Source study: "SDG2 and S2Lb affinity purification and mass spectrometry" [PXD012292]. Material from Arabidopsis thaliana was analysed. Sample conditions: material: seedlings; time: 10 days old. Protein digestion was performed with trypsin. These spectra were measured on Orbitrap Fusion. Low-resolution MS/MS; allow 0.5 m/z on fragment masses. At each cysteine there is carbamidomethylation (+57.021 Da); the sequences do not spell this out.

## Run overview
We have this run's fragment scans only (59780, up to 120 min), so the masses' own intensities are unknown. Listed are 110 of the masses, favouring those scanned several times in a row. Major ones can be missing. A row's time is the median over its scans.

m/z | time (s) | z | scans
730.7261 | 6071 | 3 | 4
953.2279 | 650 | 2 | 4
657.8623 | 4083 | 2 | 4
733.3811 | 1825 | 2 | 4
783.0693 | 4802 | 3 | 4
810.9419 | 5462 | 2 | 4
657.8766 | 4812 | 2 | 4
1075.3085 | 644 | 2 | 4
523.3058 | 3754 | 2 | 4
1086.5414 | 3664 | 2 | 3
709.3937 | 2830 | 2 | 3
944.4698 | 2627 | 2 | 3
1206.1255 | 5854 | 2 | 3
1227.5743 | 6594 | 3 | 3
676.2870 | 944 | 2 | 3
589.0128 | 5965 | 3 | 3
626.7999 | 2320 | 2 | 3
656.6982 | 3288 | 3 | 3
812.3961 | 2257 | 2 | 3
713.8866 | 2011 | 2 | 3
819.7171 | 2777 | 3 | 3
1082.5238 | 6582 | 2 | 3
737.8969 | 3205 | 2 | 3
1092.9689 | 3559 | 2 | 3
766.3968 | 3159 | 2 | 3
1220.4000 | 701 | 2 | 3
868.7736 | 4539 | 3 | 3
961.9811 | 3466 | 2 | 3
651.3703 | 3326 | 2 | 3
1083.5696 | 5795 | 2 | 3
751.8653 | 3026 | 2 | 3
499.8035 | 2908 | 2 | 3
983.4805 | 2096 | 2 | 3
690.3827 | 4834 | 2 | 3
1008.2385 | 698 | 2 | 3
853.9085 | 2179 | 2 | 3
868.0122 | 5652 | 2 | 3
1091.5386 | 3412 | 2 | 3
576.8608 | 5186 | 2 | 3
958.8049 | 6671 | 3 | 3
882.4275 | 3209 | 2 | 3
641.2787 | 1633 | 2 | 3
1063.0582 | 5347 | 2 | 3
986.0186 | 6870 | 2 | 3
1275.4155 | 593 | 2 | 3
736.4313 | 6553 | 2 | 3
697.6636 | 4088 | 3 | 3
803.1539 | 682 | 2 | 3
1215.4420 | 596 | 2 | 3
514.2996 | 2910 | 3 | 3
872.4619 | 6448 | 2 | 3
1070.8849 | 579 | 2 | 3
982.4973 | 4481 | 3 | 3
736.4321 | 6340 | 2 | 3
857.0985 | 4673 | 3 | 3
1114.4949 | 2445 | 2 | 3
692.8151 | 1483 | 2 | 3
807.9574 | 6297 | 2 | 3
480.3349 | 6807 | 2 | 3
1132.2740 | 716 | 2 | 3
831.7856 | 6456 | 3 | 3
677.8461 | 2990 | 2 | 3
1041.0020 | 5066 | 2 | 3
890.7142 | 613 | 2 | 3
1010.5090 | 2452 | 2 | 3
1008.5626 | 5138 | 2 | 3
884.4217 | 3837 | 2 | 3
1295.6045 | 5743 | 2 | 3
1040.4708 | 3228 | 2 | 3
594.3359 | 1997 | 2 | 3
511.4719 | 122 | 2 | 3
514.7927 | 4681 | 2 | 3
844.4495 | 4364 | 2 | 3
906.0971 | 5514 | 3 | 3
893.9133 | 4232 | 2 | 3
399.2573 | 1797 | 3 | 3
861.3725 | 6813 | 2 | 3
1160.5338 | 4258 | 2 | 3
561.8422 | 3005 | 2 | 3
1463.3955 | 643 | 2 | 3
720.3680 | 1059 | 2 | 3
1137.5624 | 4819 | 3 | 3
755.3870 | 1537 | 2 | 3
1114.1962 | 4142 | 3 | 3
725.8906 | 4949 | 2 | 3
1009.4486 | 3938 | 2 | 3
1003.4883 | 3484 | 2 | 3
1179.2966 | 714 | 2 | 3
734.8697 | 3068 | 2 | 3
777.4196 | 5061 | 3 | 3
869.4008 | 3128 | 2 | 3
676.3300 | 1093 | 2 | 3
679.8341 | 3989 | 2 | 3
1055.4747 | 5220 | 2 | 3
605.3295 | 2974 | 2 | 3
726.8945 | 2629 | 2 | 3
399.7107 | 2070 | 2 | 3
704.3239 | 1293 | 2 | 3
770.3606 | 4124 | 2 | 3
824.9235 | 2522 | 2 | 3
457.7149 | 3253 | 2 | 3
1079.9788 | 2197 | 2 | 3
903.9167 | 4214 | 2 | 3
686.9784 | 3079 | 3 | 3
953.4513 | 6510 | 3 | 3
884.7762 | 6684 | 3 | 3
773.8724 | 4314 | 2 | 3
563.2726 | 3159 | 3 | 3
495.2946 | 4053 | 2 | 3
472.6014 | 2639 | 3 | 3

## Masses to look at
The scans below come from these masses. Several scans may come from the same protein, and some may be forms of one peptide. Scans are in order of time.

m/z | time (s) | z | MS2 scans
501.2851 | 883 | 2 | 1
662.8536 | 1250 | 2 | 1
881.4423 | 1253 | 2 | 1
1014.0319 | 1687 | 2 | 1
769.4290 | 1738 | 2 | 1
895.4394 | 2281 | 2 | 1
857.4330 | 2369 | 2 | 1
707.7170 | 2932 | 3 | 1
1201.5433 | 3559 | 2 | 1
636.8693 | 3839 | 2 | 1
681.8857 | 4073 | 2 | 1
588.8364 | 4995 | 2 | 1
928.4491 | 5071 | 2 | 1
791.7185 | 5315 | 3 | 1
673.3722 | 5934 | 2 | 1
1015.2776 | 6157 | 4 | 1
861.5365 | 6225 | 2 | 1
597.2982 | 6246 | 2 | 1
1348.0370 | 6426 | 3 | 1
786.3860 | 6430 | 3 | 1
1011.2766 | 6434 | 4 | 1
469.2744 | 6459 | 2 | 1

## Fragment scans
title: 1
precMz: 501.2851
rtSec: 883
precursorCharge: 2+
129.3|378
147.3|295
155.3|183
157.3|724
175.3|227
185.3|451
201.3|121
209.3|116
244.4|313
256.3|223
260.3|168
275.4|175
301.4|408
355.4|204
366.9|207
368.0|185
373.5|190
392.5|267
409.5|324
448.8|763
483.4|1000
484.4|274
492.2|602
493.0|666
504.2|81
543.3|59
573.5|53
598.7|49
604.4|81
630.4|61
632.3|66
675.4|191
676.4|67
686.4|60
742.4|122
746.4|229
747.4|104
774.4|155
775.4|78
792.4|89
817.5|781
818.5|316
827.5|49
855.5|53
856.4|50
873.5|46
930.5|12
What it could be: {"AIAAAEAEKK": "99%"}
Assignments:
| m/z | ion |
|---|---|
| 147.3 | y1 |
| 275.4 | y2 |
| 604.4 | y5 |
| 675.4 | y6 |
| 746.4 | y7 |
| 817.5 | y8 |
| 409.5 | y8++ |
| 930.5 | y9 |
| 185.3 | b2 |
| 256.3 | b3 |
| 855.5 | b9 |
| 129.3 | y1-H2O |
| 157.3 | a2 |
| 492.2 | prec-H2O++ |
| 676.4 | y6 iso1 |
| 747.4 | y7 iso1 |
| 818.5 | y8 iso1 |

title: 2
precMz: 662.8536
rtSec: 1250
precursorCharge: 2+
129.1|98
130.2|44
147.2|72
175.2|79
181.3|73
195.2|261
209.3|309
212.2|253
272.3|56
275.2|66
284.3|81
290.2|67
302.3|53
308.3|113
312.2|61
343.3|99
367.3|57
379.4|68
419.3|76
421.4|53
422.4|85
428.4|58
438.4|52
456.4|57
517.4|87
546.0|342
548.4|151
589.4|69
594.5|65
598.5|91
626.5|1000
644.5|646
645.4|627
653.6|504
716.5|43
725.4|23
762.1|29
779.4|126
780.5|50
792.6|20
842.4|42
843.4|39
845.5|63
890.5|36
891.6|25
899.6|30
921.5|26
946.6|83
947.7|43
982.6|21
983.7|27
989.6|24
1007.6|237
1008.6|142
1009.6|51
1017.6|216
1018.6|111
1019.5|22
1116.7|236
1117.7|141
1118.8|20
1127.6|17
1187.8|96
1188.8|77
What it could be: {"HAVATETVNNLR": "99%"}
Assignments:
| m/z | ion |
|---|---|
| 175.2 | y1 |
| 716.5 | y6 |
| 845.5 | y7 |
| 946.6 | y8 |
| 1017.6 | y9 |
| 1116.7 | y10 |
| 1187.8 | y11 |
| 594.5 | y11++ |
| 209.3 | b2 |
| 308.3 | b3 |
| 379.4 | b4 |
| 290.2 | b3-H2O |
| 181.3 | a2 |
| 653.6 | prec-H2O++ |
| 947.7 | y8 iso1 |
| 1018.6 | y9 iso1 |
| 1117.7 | y10 iso1 |
| 1188.8 | y11 iso1 |

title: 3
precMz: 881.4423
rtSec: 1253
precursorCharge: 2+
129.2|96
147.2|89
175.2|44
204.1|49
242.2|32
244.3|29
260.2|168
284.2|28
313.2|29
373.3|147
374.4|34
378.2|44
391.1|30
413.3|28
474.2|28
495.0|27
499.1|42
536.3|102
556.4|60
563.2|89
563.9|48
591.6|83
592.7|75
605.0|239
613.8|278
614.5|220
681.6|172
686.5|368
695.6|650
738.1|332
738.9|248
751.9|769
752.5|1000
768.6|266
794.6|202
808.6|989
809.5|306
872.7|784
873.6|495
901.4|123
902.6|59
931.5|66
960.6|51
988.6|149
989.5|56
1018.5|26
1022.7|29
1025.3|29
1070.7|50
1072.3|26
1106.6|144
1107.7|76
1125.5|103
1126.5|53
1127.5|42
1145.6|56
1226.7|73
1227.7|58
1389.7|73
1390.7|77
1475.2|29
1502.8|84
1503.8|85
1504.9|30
What it could be: {"SERENGEVSHTYIIK": "99%"}
Assignments:
| m/z | ion |
|---|---|
| 147.2 | y1 |
| 260.2 | y2 |
| 373.3 | y3 |
| 536.3 | y4 |
| 960.6 | y8 |
| 901.4 | b8 |
| 988.6 | b9 |
| 1125.5 | b10 |
| 1226.7 | b11 |
| 613.8 | b11++ |
| 1502.8 | b13 |
| 751.9 | b13++ |
| 808.6 | b14++ |
| 129.2 | y1-H2O |
| 242.2 | y2-H2O |
| 605.0 | b11-H2O++ |
| 474.2 | a4 |
| 686.5 | y12-H2O++ or b12-H2O++ |
| 695.6 | y12++ or b12++ |
| 872.7 | prec-H2O++ |
| 374.4 | y3 iso1 |
| 989.5 | b9 iso1 |
| 1126.5 | b10 iso1 |
| 1227.7 | b11 iso1 |
| 1503.8 | b13 iso1 |

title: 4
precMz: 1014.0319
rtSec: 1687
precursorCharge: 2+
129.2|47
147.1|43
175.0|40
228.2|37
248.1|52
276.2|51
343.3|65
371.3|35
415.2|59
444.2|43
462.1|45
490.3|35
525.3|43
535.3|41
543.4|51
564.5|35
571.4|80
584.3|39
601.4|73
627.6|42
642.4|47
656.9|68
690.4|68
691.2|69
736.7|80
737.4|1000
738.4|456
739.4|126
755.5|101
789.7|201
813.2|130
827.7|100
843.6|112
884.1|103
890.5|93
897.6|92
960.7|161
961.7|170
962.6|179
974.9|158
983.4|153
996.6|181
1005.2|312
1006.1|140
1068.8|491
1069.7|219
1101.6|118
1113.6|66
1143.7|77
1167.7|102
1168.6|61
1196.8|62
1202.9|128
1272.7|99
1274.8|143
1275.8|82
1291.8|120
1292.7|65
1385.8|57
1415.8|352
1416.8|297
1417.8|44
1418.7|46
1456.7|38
What it could be: {"VKDVEALEVEPKPETSEK": "99%"}
Assignments:
| m/z | ion |
|---|---|
| 147.1 | y1 |
| 276.2 | y2 |
| 690.4 | y6 |
| 1272.7 | y11 |
| 1385.8 | y12 |
| 1456.7 | y13 |
| 228.2 | b2 |
| 343.3 | b3 |
| 571.4 | b5 |
| 642.4 | b6 |
| 755.5 | b7 |
| 884.1 | b8 |
| 983.4 | b9 |
| 737.4 | b7-H2O |
| 543.4 | a5 |
| 1005.2 | prec-H2O++ |
| 738.4 | b7-H2O iso1 |

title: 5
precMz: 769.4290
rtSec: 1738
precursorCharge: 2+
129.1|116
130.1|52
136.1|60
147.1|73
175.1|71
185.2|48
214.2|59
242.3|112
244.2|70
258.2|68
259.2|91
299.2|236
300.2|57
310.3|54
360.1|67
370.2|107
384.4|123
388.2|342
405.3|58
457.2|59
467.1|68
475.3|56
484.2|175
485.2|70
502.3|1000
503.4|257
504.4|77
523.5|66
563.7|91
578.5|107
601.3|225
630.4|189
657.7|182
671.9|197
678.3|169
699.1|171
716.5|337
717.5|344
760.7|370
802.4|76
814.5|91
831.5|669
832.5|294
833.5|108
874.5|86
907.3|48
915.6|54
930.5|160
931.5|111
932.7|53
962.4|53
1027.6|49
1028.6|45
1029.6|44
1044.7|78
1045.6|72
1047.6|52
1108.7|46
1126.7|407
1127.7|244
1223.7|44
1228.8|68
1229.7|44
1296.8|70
What it could be: {"IQGIPHLRPSEYK": "99%"}
Assignments:
| m/z | ion |
|---|---|
| 147.1 | y1 |
| 310.3 | y2 |
| 1126.7 | y9 |
| 563.7 | y9++ |
| 1296.8 | y11 |
| 242.3 | b2 |
| 299.2 | b3 |
| 915.6 | b8 |
| 1228.8 | b11 |
| 129.1 | y1-H2O |
| 874.5 | y7-H2O |
| 1108.7 | y9-H2O |
| 214.2 | a2 |
| 384.4 | a4 |
| 760.7 | prec-H2O++ |
| 136.1 | immonium Y |
| 1127.7 | y9 iso1 |
| 1229.7 | b11 iso1 |

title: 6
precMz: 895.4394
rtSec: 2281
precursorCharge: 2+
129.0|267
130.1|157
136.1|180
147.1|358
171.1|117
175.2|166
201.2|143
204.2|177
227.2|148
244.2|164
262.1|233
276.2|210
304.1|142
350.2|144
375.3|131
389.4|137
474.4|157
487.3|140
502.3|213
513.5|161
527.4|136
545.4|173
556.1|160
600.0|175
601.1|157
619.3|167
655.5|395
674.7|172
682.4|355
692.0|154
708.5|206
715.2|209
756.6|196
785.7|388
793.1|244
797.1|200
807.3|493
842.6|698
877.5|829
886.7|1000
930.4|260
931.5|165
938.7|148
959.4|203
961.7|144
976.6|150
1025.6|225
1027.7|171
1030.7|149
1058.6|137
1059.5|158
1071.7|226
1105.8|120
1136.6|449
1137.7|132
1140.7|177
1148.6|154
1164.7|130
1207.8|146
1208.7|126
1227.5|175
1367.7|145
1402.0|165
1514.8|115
What it could be: {"KETEEDVSSPADIIEK": "90%"}
Assignments:
| m/z | ion |
|---|---|
| 147.1 | y1 |
| 276.2 | y2 |
| 389.4 | y3 |
| 502.3 | y4 |
| 785.7 | y7 |
| 959.4 | y9 |
| 1058.6 | y10 |
| 1514.8 | b14 |
| 129.0 | y1-H2O |
| 886.7 | prec-H2O++ |

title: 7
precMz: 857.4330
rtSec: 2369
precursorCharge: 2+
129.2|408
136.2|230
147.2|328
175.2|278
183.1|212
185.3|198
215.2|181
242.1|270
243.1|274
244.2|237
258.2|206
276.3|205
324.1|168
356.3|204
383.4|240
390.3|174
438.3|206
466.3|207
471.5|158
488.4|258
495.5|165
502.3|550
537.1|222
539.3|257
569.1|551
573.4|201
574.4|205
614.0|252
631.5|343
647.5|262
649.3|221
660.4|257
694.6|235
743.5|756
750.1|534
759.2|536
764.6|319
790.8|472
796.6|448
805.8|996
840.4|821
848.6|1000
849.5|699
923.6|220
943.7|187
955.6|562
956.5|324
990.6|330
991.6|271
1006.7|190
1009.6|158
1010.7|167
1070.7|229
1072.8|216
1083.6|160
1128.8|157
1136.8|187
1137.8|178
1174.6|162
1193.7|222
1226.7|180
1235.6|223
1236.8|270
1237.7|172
What it could be: {"KETEGDVPSPADVIEK": "99%"}
Assignments:
| m/z | ion |
|---|---|
| 147.2 | y1 |
| 276.3 | y2 |
| 488.4 | y4 |
| 955.6 | y9 |
| 1226.7 | y12 |
| 258.2 | b2 |
| 660.4 | b6 |
| 943.7 | b9 |
| 129.2 | y1-H2O |
| 614.0 | y12++ or b12++ |
| 848.6 | prec-H2O++ |
| 956.5 | y9 iso1 |

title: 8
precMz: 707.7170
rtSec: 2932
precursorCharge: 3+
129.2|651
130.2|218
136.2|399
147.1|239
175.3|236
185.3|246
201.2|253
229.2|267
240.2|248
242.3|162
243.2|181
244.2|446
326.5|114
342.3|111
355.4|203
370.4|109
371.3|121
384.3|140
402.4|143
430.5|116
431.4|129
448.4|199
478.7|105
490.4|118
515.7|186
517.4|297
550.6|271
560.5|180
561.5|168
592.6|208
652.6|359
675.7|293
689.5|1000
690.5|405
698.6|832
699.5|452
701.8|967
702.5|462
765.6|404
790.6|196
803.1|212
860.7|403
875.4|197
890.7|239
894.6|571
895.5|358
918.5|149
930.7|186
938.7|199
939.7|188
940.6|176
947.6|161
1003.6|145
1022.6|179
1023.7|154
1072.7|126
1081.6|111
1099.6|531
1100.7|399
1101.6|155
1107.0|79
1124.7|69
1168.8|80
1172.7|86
What it could be: {"RVVPAEIEKPDWAIDGTPK": "99%"}
Assignments:
| m/z | ion |
|---|---|
| 147.1 | y1 |
| 244.2 | y2 |
| 402.4 | y4 |
| 517.4 | y5 |
| 1099.6 | y10 |
| 550.6 | y10++ |
| 355.4 | b3 |
| 652.6 | b6 |
| 765.6 | b7 |
| 894.6 | b8 |
| 1022.6 | b9 |
| 560.5 | b10++ |
| 803.1 | b14++ |
| 860.7 | b15++ |
| 384.3 | y4-H2O |
| 930.7 | b17-H2O++ |
| 129.2 | a1 or y1-H2O |
| 895.5 | b8 iso1 |
| 1100.7 | y10 iso1 |

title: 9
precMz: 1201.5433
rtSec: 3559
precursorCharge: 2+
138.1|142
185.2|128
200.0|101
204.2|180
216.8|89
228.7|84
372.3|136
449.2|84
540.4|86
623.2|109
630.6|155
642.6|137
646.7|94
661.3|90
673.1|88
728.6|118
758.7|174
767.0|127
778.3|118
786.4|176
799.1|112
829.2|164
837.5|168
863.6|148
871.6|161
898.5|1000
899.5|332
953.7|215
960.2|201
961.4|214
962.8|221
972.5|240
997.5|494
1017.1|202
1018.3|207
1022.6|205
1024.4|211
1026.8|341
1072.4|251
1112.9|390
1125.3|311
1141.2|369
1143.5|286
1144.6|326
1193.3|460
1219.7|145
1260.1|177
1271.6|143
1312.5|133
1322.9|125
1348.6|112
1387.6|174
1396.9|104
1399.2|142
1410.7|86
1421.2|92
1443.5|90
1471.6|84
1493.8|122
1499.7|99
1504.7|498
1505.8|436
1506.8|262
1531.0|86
What it could be: {"RDASEENPEDFVDPETPLGER": "60%"}
Assignments:
| m/z | ion |
|---|---|
| 898.5 | y8 |
| 630.6 | y11++ |
| 1143.5 | b10 |
| 1504.7 | b13 |
| 1505.8 | b13 iso1 |

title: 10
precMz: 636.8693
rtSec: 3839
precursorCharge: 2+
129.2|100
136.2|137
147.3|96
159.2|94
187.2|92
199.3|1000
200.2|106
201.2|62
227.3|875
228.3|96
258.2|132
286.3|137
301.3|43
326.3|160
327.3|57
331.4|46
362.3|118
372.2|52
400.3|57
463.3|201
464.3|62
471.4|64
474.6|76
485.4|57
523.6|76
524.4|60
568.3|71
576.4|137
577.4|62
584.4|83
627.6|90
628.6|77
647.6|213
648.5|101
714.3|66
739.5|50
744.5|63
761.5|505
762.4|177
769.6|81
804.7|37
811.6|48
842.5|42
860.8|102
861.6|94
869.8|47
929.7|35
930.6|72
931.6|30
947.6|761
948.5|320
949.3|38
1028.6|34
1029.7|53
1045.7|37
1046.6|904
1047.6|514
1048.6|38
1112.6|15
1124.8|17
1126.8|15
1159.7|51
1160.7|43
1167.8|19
What it could be: {"LIVWNALTSQK": "99%"}
Assignments:
| m/z | ion |
|---|---|
| 147.3 | y1 |
| 362.3 | y3 |
| 463.3 | y4 |
| 576.4 | y5 |
| 647.6 | y6 |
| 761.5 | y7 |
| 947.6 | y8 |
| 474.6 | y8++ |
| 1046.6 | y9 |
| 1159.7 | y10 |
| 227.3 | b2 |
| 326.3 | b3 |
| 1126.8 | b10 |
| 129.2 | y1-H2O |
| 258.2 | y2-NH3 |
| 744.5 | y7-NH3 |
| 929.7 | y8-H2O |
| 930.6 | y8-NH3 |
| 1028.6 | y9-H2O |
| 1029.7 | y9-NH3 |
| 199.3 | a2 |
| 159.2 | immonium W |
| 464.3 | y4 iso1 |
| 577.4 | y5 iso1 |
| 648.5 | y6 iso1 |
| 762.4 | y7 iso1 |
| 931.6 | y8-NH3 iso1 |
| 948.5 | y8 iso1 |
| 1047.6 | y9 iso1 |
| 1160.7 | y10 iso1 |

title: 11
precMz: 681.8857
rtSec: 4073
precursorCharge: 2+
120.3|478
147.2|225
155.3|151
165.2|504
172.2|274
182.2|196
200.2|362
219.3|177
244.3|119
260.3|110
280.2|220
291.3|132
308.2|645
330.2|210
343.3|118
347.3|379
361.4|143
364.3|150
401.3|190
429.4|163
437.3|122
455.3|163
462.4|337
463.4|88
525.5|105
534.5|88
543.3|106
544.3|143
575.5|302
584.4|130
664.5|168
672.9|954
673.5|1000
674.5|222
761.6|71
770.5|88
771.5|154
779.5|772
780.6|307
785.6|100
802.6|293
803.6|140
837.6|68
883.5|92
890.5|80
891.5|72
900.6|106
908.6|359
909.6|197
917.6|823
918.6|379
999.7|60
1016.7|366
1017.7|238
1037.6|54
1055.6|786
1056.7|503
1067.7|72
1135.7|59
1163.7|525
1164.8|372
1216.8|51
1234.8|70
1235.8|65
What it could be: {"QAFVDQVITTIK": "99%"}
Assignments:
| m/z | ion |
|---|---|
| 147.2 | y1 |
| 260.3 | y2 |
| 361.4 | y3 |
| 462.4 | y4 |
| 575.5 | y5 |
| 674.5 | y6 |
| 802.6 | y7 |
| 917.6 | y8 |
| 1016.7 | y9 |
| 1163.7 | y10 |
| 1234.8 | y11 |
| 200.2 | b2 |
| 347.3 | b3 |
| 343.3 | y3-H2O |
| 785.6 | y7-NH3 |
| 900.6 | y8-NH3 |
| 999.7 | y9-NH3 |
| 182.2 | b2-H2O |
| 330.2 | b3-NH3 |
| 429.4 | b4-NH3 |
| 543.3 | b5-H2O |
| 544.3 | b5-NH3 |
| 770.5 | b7-H2O |
| 771.5 | b7-NH3 |
| 883.5 | b8-H2O |
| 172.2 | a2 |
| 672.9 | prec-H2O++ |
| 120.3 | immonium F |
| 463.4 | y4 iso1 |
| 803.6 | y7 iso1 |
| 918.6 | y8 iso1 |
| 1017.7 | y9 iso1 |
| 1164.8 | y10 iso1 |
| 1235.8 | y11 iso1 |

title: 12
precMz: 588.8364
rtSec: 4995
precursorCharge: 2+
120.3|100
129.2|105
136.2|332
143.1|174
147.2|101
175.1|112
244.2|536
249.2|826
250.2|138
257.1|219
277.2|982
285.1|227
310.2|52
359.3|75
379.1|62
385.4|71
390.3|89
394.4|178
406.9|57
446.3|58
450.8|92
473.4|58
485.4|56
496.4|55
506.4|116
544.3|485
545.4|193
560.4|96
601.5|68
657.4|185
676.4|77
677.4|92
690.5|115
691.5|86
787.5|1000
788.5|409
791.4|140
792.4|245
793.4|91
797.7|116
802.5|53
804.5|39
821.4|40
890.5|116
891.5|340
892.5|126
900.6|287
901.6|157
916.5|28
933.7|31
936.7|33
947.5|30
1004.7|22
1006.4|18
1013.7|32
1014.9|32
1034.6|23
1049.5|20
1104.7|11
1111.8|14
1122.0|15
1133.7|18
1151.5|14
What it could be: {"YLLPALFDPK": "99%"}
Assignments:
| m/z | ion |
|---|---|
| 147.2 | y1 |
| 244.2 | y2 |
| 359.3 | y3 |
| 506.4 | y4 |
| 310.2 | y5++ |
| 690.5 | y6 |
| 787.5 | y7 |
| 394.4 | y7++ |
| 900.6 | y8 |
| 450.8 | y8++ |
| 1013.7 | y9 |
| 277.2 | b2 |
| 390.3 | b3 |
| 933.7 | b8 |
| 129.2 | y1-H2O |
| 601.5 | y5-H2O |
| 385.4 | y7-H2O++ |
| 249.2 | a2 |
| 120.3 | immonium F |
| 788.5 | y7 iso1 |
| 901.6 | y8 iso1 |

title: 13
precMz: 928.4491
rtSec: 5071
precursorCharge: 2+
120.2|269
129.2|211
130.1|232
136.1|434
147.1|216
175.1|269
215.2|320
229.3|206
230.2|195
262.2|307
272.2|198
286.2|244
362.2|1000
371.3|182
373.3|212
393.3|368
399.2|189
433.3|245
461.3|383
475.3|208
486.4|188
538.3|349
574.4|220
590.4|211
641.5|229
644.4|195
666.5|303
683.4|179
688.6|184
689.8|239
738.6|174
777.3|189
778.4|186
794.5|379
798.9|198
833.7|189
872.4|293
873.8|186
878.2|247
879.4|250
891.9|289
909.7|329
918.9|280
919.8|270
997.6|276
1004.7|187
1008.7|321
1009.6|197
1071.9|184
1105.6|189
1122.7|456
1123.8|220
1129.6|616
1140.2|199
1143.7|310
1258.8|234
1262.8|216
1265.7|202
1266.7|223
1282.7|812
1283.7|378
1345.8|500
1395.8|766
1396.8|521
What it could be: {"VDFVLCNTIQQFEDK": "99%"}
Assignments:
| m/z | ion |
|---|---|
| 147.1 | y1 |
| 262.2 | y2 |
| 538.3 | y4 |
| 666.5 | y5 |
| 794.5 | y6 |
| 1008.7 | y8 |
| 1122.7 | y9 |
| 1282.7 | y10 |
| 1395.8 | y11 |
| 215.2 | b2 |
| 362.2 | b3 |
| 461.3 | b4 |
| 574.4 | b5 |
| 129.2 | y1-H2O |
| 130.1 | y1-NH3 |
| 373.3 | y3-H2O |
| 777.3 | y6-NH3 |
| 1105.6 | y9-NH3 |
| 433.3 | a4 |
| 120.2 | immonium F |
| 1009.6 | y8 iso1 |
| 1123.8 | y9 iso1 |
| 1283.7 | y10 iso1 |
| 1396.8 | y11 iso1 |

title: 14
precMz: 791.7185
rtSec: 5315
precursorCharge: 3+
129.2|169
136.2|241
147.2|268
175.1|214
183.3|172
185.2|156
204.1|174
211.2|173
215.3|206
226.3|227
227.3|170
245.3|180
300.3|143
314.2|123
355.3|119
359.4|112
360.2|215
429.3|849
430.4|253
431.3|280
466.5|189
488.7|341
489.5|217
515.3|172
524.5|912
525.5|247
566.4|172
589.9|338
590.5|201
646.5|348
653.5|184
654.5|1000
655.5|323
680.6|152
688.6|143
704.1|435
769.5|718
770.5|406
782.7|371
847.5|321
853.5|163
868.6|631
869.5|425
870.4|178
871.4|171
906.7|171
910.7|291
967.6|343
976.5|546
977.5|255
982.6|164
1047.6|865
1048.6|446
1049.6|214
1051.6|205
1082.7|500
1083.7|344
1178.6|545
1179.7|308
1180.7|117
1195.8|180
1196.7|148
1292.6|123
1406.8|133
What it could be: {"RSM[+15.9949]VDELEAMLDVVDPQPQGK": "99%"}
Assignments:
| m/z | ion |
|---|---|
| 147.2 | y1 |
| 204.1 | y2 |
| 429.3 | y4 |
| 215.3 | y4++ |
| 654.5 | y6 |
| 769.5 | y7 |
| 868.6 | y8 |
| 967.6 | y9 |
| 1082.7 | y10 |
| 1195.8 | y11 |
| 847.5 | b7 |
| 976.5 | b8 |
| 488.7 | b8++ |
| 1047.6 | b9 |
| 524.5 | b9++ |
| 1178.6 | b10 |
| 589.9 | b10++ |
| 646.5 | b11++ |
| 1406.8 | b12 |
| 704.1 | b12++ |
| 314.2 | y3-H2O |
| 226.3 | b2-H2O |
| 129.2 | a1 or y1-H2O |
| 430.4 | y4 iso1 |
| 655.5 | y6 iso1 |
| 770.5 | y7 iso1 |
| 869.5 | y8 iso1 |
| 977.5 | b8 iso1 |
| 1048.6 | b9 iso1 |
| 1083.7 | y10 iso1 |
| 1179.7 | b10 iso1 |
| 1196.7 | y11 iso1 |

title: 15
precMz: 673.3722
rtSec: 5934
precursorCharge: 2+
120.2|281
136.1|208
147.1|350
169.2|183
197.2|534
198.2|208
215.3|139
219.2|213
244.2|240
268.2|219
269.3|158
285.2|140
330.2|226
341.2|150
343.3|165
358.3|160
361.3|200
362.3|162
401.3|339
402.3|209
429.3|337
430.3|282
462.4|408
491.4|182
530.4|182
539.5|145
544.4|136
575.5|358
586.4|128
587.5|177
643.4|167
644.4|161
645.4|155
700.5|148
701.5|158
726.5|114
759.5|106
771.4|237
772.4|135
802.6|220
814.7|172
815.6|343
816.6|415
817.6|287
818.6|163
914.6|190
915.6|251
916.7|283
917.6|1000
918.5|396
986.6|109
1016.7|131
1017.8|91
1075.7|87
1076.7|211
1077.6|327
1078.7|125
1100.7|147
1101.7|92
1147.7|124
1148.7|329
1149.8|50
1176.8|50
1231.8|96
Relative to scan 11, this peptide measures about 17.03 Da lighter. Recurring here: that scan's y1, y3, y4, y5, y7, y8 and y9. Moved by the same mass: that scan's b3 to 330.2.
What it could be: {"[-17.0265]-QAFVDQVITTIK": "99%"}
Assignments:
| m/z | ion |
|---|---|
| 147.1 | y1 |
| 361.3 | y3 |
| 462.4 | y4 |
| 575.5 | y5 |
| 802.6 | y7 |
| 917.6 | y8 |
| 1016.7 | y9 |
| 330.2 | b3 |
| 429.3 | b4 |
| 544.4 | b5 |
| 771.4 | b7 |
| 343.3 | y3-H2O |
| 401.3 | a4 |
| 120.2 | immonium F |
| 772.4 | b7 iso1 |
| 918.5 | y8 iso1 |
| 1017.8 | y9 iso1 |

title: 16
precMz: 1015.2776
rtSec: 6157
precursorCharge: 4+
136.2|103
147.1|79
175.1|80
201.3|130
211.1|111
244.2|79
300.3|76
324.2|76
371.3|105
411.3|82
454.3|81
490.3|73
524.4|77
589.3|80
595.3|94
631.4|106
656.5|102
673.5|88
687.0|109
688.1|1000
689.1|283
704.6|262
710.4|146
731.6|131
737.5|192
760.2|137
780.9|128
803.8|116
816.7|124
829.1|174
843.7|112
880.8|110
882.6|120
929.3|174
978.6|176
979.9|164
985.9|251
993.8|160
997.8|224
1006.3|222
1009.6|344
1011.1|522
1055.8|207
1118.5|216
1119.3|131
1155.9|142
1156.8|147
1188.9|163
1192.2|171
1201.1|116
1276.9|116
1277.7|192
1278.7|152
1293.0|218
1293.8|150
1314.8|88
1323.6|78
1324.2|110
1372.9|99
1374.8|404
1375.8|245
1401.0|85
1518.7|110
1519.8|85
What it could be: {"ISPILLTTADFSHGANFAIADATVLGSPPETM[+15.9949]TLSQQVK": "90%"}
Assignments:
| m/z | ion |
|---|---|
| 147.1 | y1 |
| 589.3 | y5 |
| 1277.7 | y11 |
| 1374.8 | y12 |
| 688.1 | y12++ |
| 731.6 | y13++ |
| 1518.7 | y14 |
| 816.7 | y15++ |
| 1009.6 | y19++ |
| 201.3 | b2 |
| 411.3 | b4 |
| 524.4 | b5 |
| 929.3 | b18++ |
| 985.9 | b19++ |
| 1011.1 | prec-H2O++++ |
| 1278.7 | y11 iso1 |
| 1375.8 | y12 iso1 |
| 1519.8 | y14 iso1 |

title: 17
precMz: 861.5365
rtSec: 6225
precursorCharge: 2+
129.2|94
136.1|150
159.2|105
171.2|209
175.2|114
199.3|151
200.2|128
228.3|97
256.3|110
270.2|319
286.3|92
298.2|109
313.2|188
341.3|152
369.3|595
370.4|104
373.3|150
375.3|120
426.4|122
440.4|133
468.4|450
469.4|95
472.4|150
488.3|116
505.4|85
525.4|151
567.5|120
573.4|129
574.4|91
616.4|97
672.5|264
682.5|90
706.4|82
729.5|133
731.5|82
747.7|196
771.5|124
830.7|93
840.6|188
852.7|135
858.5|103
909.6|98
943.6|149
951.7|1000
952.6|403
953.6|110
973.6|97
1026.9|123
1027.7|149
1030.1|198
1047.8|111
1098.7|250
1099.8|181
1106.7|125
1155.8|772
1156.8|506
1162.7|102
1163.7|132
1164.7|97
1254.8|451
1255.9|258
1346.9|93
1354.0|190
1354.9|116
What it could be: {"VAVVVVGFPATPLLLAR": "99%"}
Assignments:
| m/z | ion |
|---|---|
| 175.2 | y1 |
| 472.4 | y4 |
| 682.5 | y6 |
| 951.7 | y9 |
| 1098.7 | y10 |
| 1155.8 | y11 |
| 1254.8 | y12 |
| 1354.0 | y13 |
| 171.2 | b2 |
| 270.2 | b3 |
| 369.3 | b4 |
| 468.4 | b5 |
| 567.5 | b6 |
| 771.5 | b8 |
| 440.4 | a5 |
| 840.6 | a9 |
| 341.3 | a4 or y3-H2O |
| 852.7 | prec-H2O++ |
| 370.4 | b4 iso1 |
| 469.4 | b5 iso1 |
| 952.6 | y9 iso1 |
| 1099.8 | y10 iso1 |
| 1156.8 | y11 iso1 |
| 1255.9 | y12 iso1 |
| 1354.9 | y13 iso1 |

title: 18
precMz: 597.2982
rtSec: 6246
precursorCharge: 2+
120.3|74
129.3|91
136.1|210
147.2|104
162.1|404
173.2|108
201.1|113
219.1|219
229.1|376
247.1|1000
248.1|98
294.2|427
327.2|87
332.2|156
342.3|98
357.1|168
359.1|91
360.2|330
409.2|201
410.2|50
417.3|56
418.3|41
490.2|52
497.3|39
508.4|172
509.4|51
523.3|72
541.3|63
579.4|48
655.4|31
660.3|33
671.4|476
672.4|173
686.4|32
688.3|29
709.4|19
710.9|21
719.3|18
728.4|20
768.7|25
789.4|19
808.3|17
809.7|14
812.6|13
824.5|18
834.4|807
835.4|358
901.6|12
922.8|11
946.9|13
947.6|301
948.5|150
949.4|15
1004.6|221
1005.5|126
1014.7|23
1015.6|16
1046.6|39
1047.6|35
What it could be: unknown

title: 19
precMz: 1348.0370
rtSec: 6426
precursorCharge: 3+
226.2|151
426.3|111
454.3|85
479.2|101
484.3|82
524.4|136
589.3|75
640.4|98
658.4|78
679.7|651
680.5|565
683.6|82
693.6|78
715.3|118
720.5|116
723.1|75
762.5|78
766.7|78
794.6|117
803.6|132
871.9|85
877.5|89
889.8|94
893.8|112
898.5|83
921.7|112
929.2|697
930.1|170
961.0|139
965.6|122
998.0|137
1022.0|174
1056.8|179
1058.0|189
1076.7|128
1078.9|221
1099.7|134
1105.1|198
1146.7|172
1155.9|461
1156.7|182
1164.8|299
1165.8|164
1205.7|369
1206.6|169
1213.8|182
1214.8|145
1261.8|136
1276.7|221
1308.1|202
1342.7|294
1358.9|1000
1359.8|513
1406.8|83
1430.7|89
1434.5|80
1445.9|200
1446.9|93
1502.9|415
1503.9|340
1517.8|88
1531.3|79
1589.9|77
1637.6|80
Against scan 16, this peptide measures about 15.99 Da lighter. The peaks in common include that scan's b5, b18++ and y5. Shifted by that mass: that scan's y11 to 1261.8, y12 to 1358.9, y14 to 1502.9.
What it could be: {"ISPILLTTADFSHGANFAIADATVLGSPPETMTLSQQVK": "90%"}
Assignments:
| m/z | ion |
|---|---|
| 589.3 | y5 |
| 803.6 | y7 |
| 1261.8 | y11 |
| 1358.9 | y12 |
| 1445.9 | y13 |
| 1502.9 | y14 |
| 524.4 | b5 |
| 893.8 | b17++ |
| 929.2 | b18++ |
| 1078.9 | b21++ |
| 1146.7 | y10-H2O |
| 1155.9 | b23-H2O++ |
| 1164.8 | y10 or b23++ |
| 1359.8 | y12 iso1 |
| 1446.9 | y13 iso1 |
| 1503.9 | y14 iso1 |

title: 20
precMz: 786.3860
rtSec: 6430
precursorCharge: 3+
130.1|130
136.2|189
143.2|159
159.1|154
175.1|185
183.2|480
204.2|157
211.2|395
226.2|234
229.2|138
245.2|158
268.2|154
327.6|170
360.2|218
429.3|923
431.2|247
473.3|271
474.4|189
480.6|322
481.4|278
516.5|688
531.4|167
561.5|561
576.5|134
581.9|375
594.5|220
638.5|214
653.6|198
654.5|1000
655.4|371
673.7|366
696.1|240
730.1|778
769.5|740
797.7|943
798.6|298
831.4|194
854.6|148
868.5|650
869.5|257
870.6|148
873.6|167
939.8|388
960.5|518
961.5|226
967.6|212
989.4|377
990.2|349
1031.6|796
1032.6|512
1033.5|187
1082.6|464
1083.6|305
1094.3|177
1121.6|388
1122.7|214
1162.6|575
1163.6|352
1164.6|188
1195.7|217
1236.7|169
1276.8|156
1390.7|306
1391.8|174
Compared with scan 14, this peptide measures about 16.00 Da lighter. The peaks in common include scan 14's y2, y4, y6, y7, y8, y9, y10 and y11. Shifted by that mass, divided by the ion's charge: scan 14's b7 to 831.4, b8 to 960.5, b9 to 1031.6, b9++ to 516.5, b10 to 1162.6.
What it could be: {"RSMVDELEAMLDVVDPQPQGK": "99%"}
Assignments:
| m/z | ion |
|---|---|
| 204.2 | y2 |
| 429.3 | y4 |
| 654.5 | y6 |
| 769.5 | y7 |
| 868.5 | y8 |
| 967.6 | y9 |
| 1082.6 | y10 |
| 1195.7 | y11 |
| 831.4 | b7 |
| 960.5 | b8 |
| 1031.6 | b9 |
| 516.5 | b9++ |
| 1162.6 | b10 |
| 581.9 | b10++ |
| 638.5 | b11++ |
| 1390.7 | b12 |
| 696.1 | b12++ |
| 130.1 | y1-NH3 |
| 226.2 | b2-H2O |
| 655.4 | y6 iso1 |
| 869.5 | y8 iso1 |
| 961.5 | b8 iso1 |
| 1032.6 | b9 iso1 |
| 1083.6 | y10 iso1 |
| 1163.6 | b10 iso1 |
| 1391.8 | b12 iso1 |

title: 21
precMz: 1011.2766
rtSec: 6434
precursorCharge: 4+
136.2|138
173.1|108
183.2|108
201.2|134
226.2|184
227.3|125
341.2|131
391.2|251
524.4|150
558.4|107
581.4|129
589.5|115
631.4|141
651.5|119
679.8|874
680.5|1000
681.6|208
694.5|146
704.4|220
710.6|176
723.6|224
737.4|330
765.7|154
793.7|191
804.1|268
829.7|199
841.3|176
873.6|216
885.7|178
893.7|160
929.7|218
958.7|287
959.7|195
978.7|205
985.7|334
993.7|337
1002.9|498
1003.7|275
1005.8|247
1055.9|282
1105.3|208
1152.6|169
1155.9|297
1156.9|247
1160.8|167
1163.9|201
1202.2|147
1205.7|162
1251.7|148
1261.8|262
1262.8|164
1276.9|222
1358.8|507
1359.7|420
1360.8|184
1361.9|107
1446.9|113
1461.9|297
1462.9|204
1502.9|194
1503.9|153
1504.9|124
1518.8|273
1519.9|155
The same neutral mass as scan 19, in a different charge state and at about the same time. Recurring here: that scan's b5, b17++, y5, y12 and y14.
What it could be: {"ISPILLTTADFSHGANFAIADATVLGSPPETMTLSQQVK": "90%"}
Assignments:
| m/z | ion |
|---|---|
| 589.5 | y5 |
| 631.4 | y11++ |
| 1358.8 | y12 |
| 679.8 | y12++ |
| 723.6 | y13++ |
| 1502.9 | y14 |
| 201.2 | b2 |
| 524.4 | b5 |
| 893.7 | b17++ |
| 985.7 | b19++ |
| 183.2 | b2-H2O |
| 173.1 | a2 |
| 1261.8 | y11 or b25-H2O++ |
| 1359.7 | y12 iso1 |
| 1503.9 | y14 iso1 |

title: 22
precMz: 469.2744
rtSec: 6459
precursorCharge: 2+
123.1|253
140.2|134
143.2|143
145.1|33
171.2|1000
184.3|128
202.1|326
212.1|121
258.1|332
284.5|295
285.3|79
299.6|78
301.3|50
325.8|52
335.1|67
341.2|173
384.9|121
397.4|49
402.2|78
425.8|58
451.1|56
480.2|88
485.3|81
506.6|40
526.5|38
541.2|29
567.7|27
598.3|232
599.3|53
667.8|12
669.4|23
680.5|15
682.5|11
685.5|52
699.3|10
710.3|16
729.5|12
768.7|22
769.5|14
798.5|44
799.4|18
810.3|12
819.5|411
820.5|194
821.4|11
What it could be: not identified

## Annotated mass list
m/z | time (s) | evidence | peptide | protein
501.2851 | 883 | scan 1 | AIAAAEAEKK | BAG7
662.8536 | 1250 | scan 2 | HAVATETVNNLR | GB1
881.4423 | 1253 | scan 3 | SERENGEVSHTYIIK | BAG7
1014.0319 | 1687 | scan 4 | VKDVEALEVEPKPETSEK | Neurofilament protein-like protein (F4J9K9)
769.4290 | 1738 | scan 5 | IQGIPHLRPSEYK | RPL34A
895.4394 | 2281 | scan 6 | KETEEDVSSPADIIEK | Neurofilament protein-like protein (F4J9K9)
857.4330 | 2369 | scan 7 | KETEGDVPSPADVIEK | Neurofilament protein-like protein (F4J9K9)
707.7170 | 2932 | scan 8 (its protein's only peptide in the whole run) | RVVPAEIEKPDWAIDGTPK | MAP1A (rests on one peptide)
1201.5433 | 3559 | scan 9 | RDASEENPEDFVDPETPLGER (uncertain) | TWN2, if the peptide is right
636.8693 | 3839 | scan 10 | LIVWNALTSQK | GB1
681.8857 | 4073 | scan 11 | QAFVDQVITTIK | MVP1
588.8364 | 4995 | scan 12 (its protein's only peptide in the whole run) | YLLPALFDPK | EXL1 (rests on one peptide)
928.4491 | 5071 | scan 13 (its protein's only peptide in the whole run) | VDFVLCNTIQQFEDK | UGT86A2 (rests on one peptide)
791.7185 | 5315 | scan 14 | RSM[+15.9949]VDELEAMLDVVDPQPQGK | BAG7
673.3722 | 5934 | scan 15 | [-17.0265]-QAFVDQVITTIK | MVP1
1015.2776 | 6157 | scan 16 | ISPILLTTADFSHGANFAIADATVLGSPPETM[+15.9949]TLSQQVK | MVP1
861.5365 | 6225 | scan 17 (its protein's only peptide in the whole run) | VAVVVVGFPATPLLLAR | LCB2a (rests on one peptide)
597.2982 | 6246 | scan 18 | unassigned | -
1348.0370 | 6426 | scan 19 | ISPILLTTADFSHGANFAIADATVLGSPPETMTLSQQVK | MVP1
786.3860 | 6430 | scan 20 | RSMVDELEAMLDVVDPQPQGK | BAG7
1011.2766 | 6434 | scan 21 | ISPILLTTADFSHGANFAIADATVLGSPPETMTLSQQVK | MVP1
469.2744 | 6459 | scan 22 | unassigned | -

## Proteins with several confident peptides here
- Scans 1, 3, 14 and 20: 3 peptides of BAG family molecular chaperone regulator 7 (BAG7, Q9LVA0). These scans cover residues 187-196, 213-227 and 390-410 of its 446 residues.
- Scans 2 and 10: 2 peptides of Guanine nucleotide-binding protein subunit beta (GB1, P49177). These scans cover residues 10-21 and 89-99 of its 377 residues.
- Scans 4, 6 and 7: 3 peptides of Neurofilament protein-like protein (At3g05900, F4J9K9). These scans cover residues 233-250, 448-463 and 506-521 of its 673 residues.
- Scans 11, 15, 16, 19 and 21: 2 peptides of Inactive GDSL esterase/lipase-like protein 25 (MVP1, Q7XA74). These scans cover residues 111-149 and 193-204 of its 417 residues.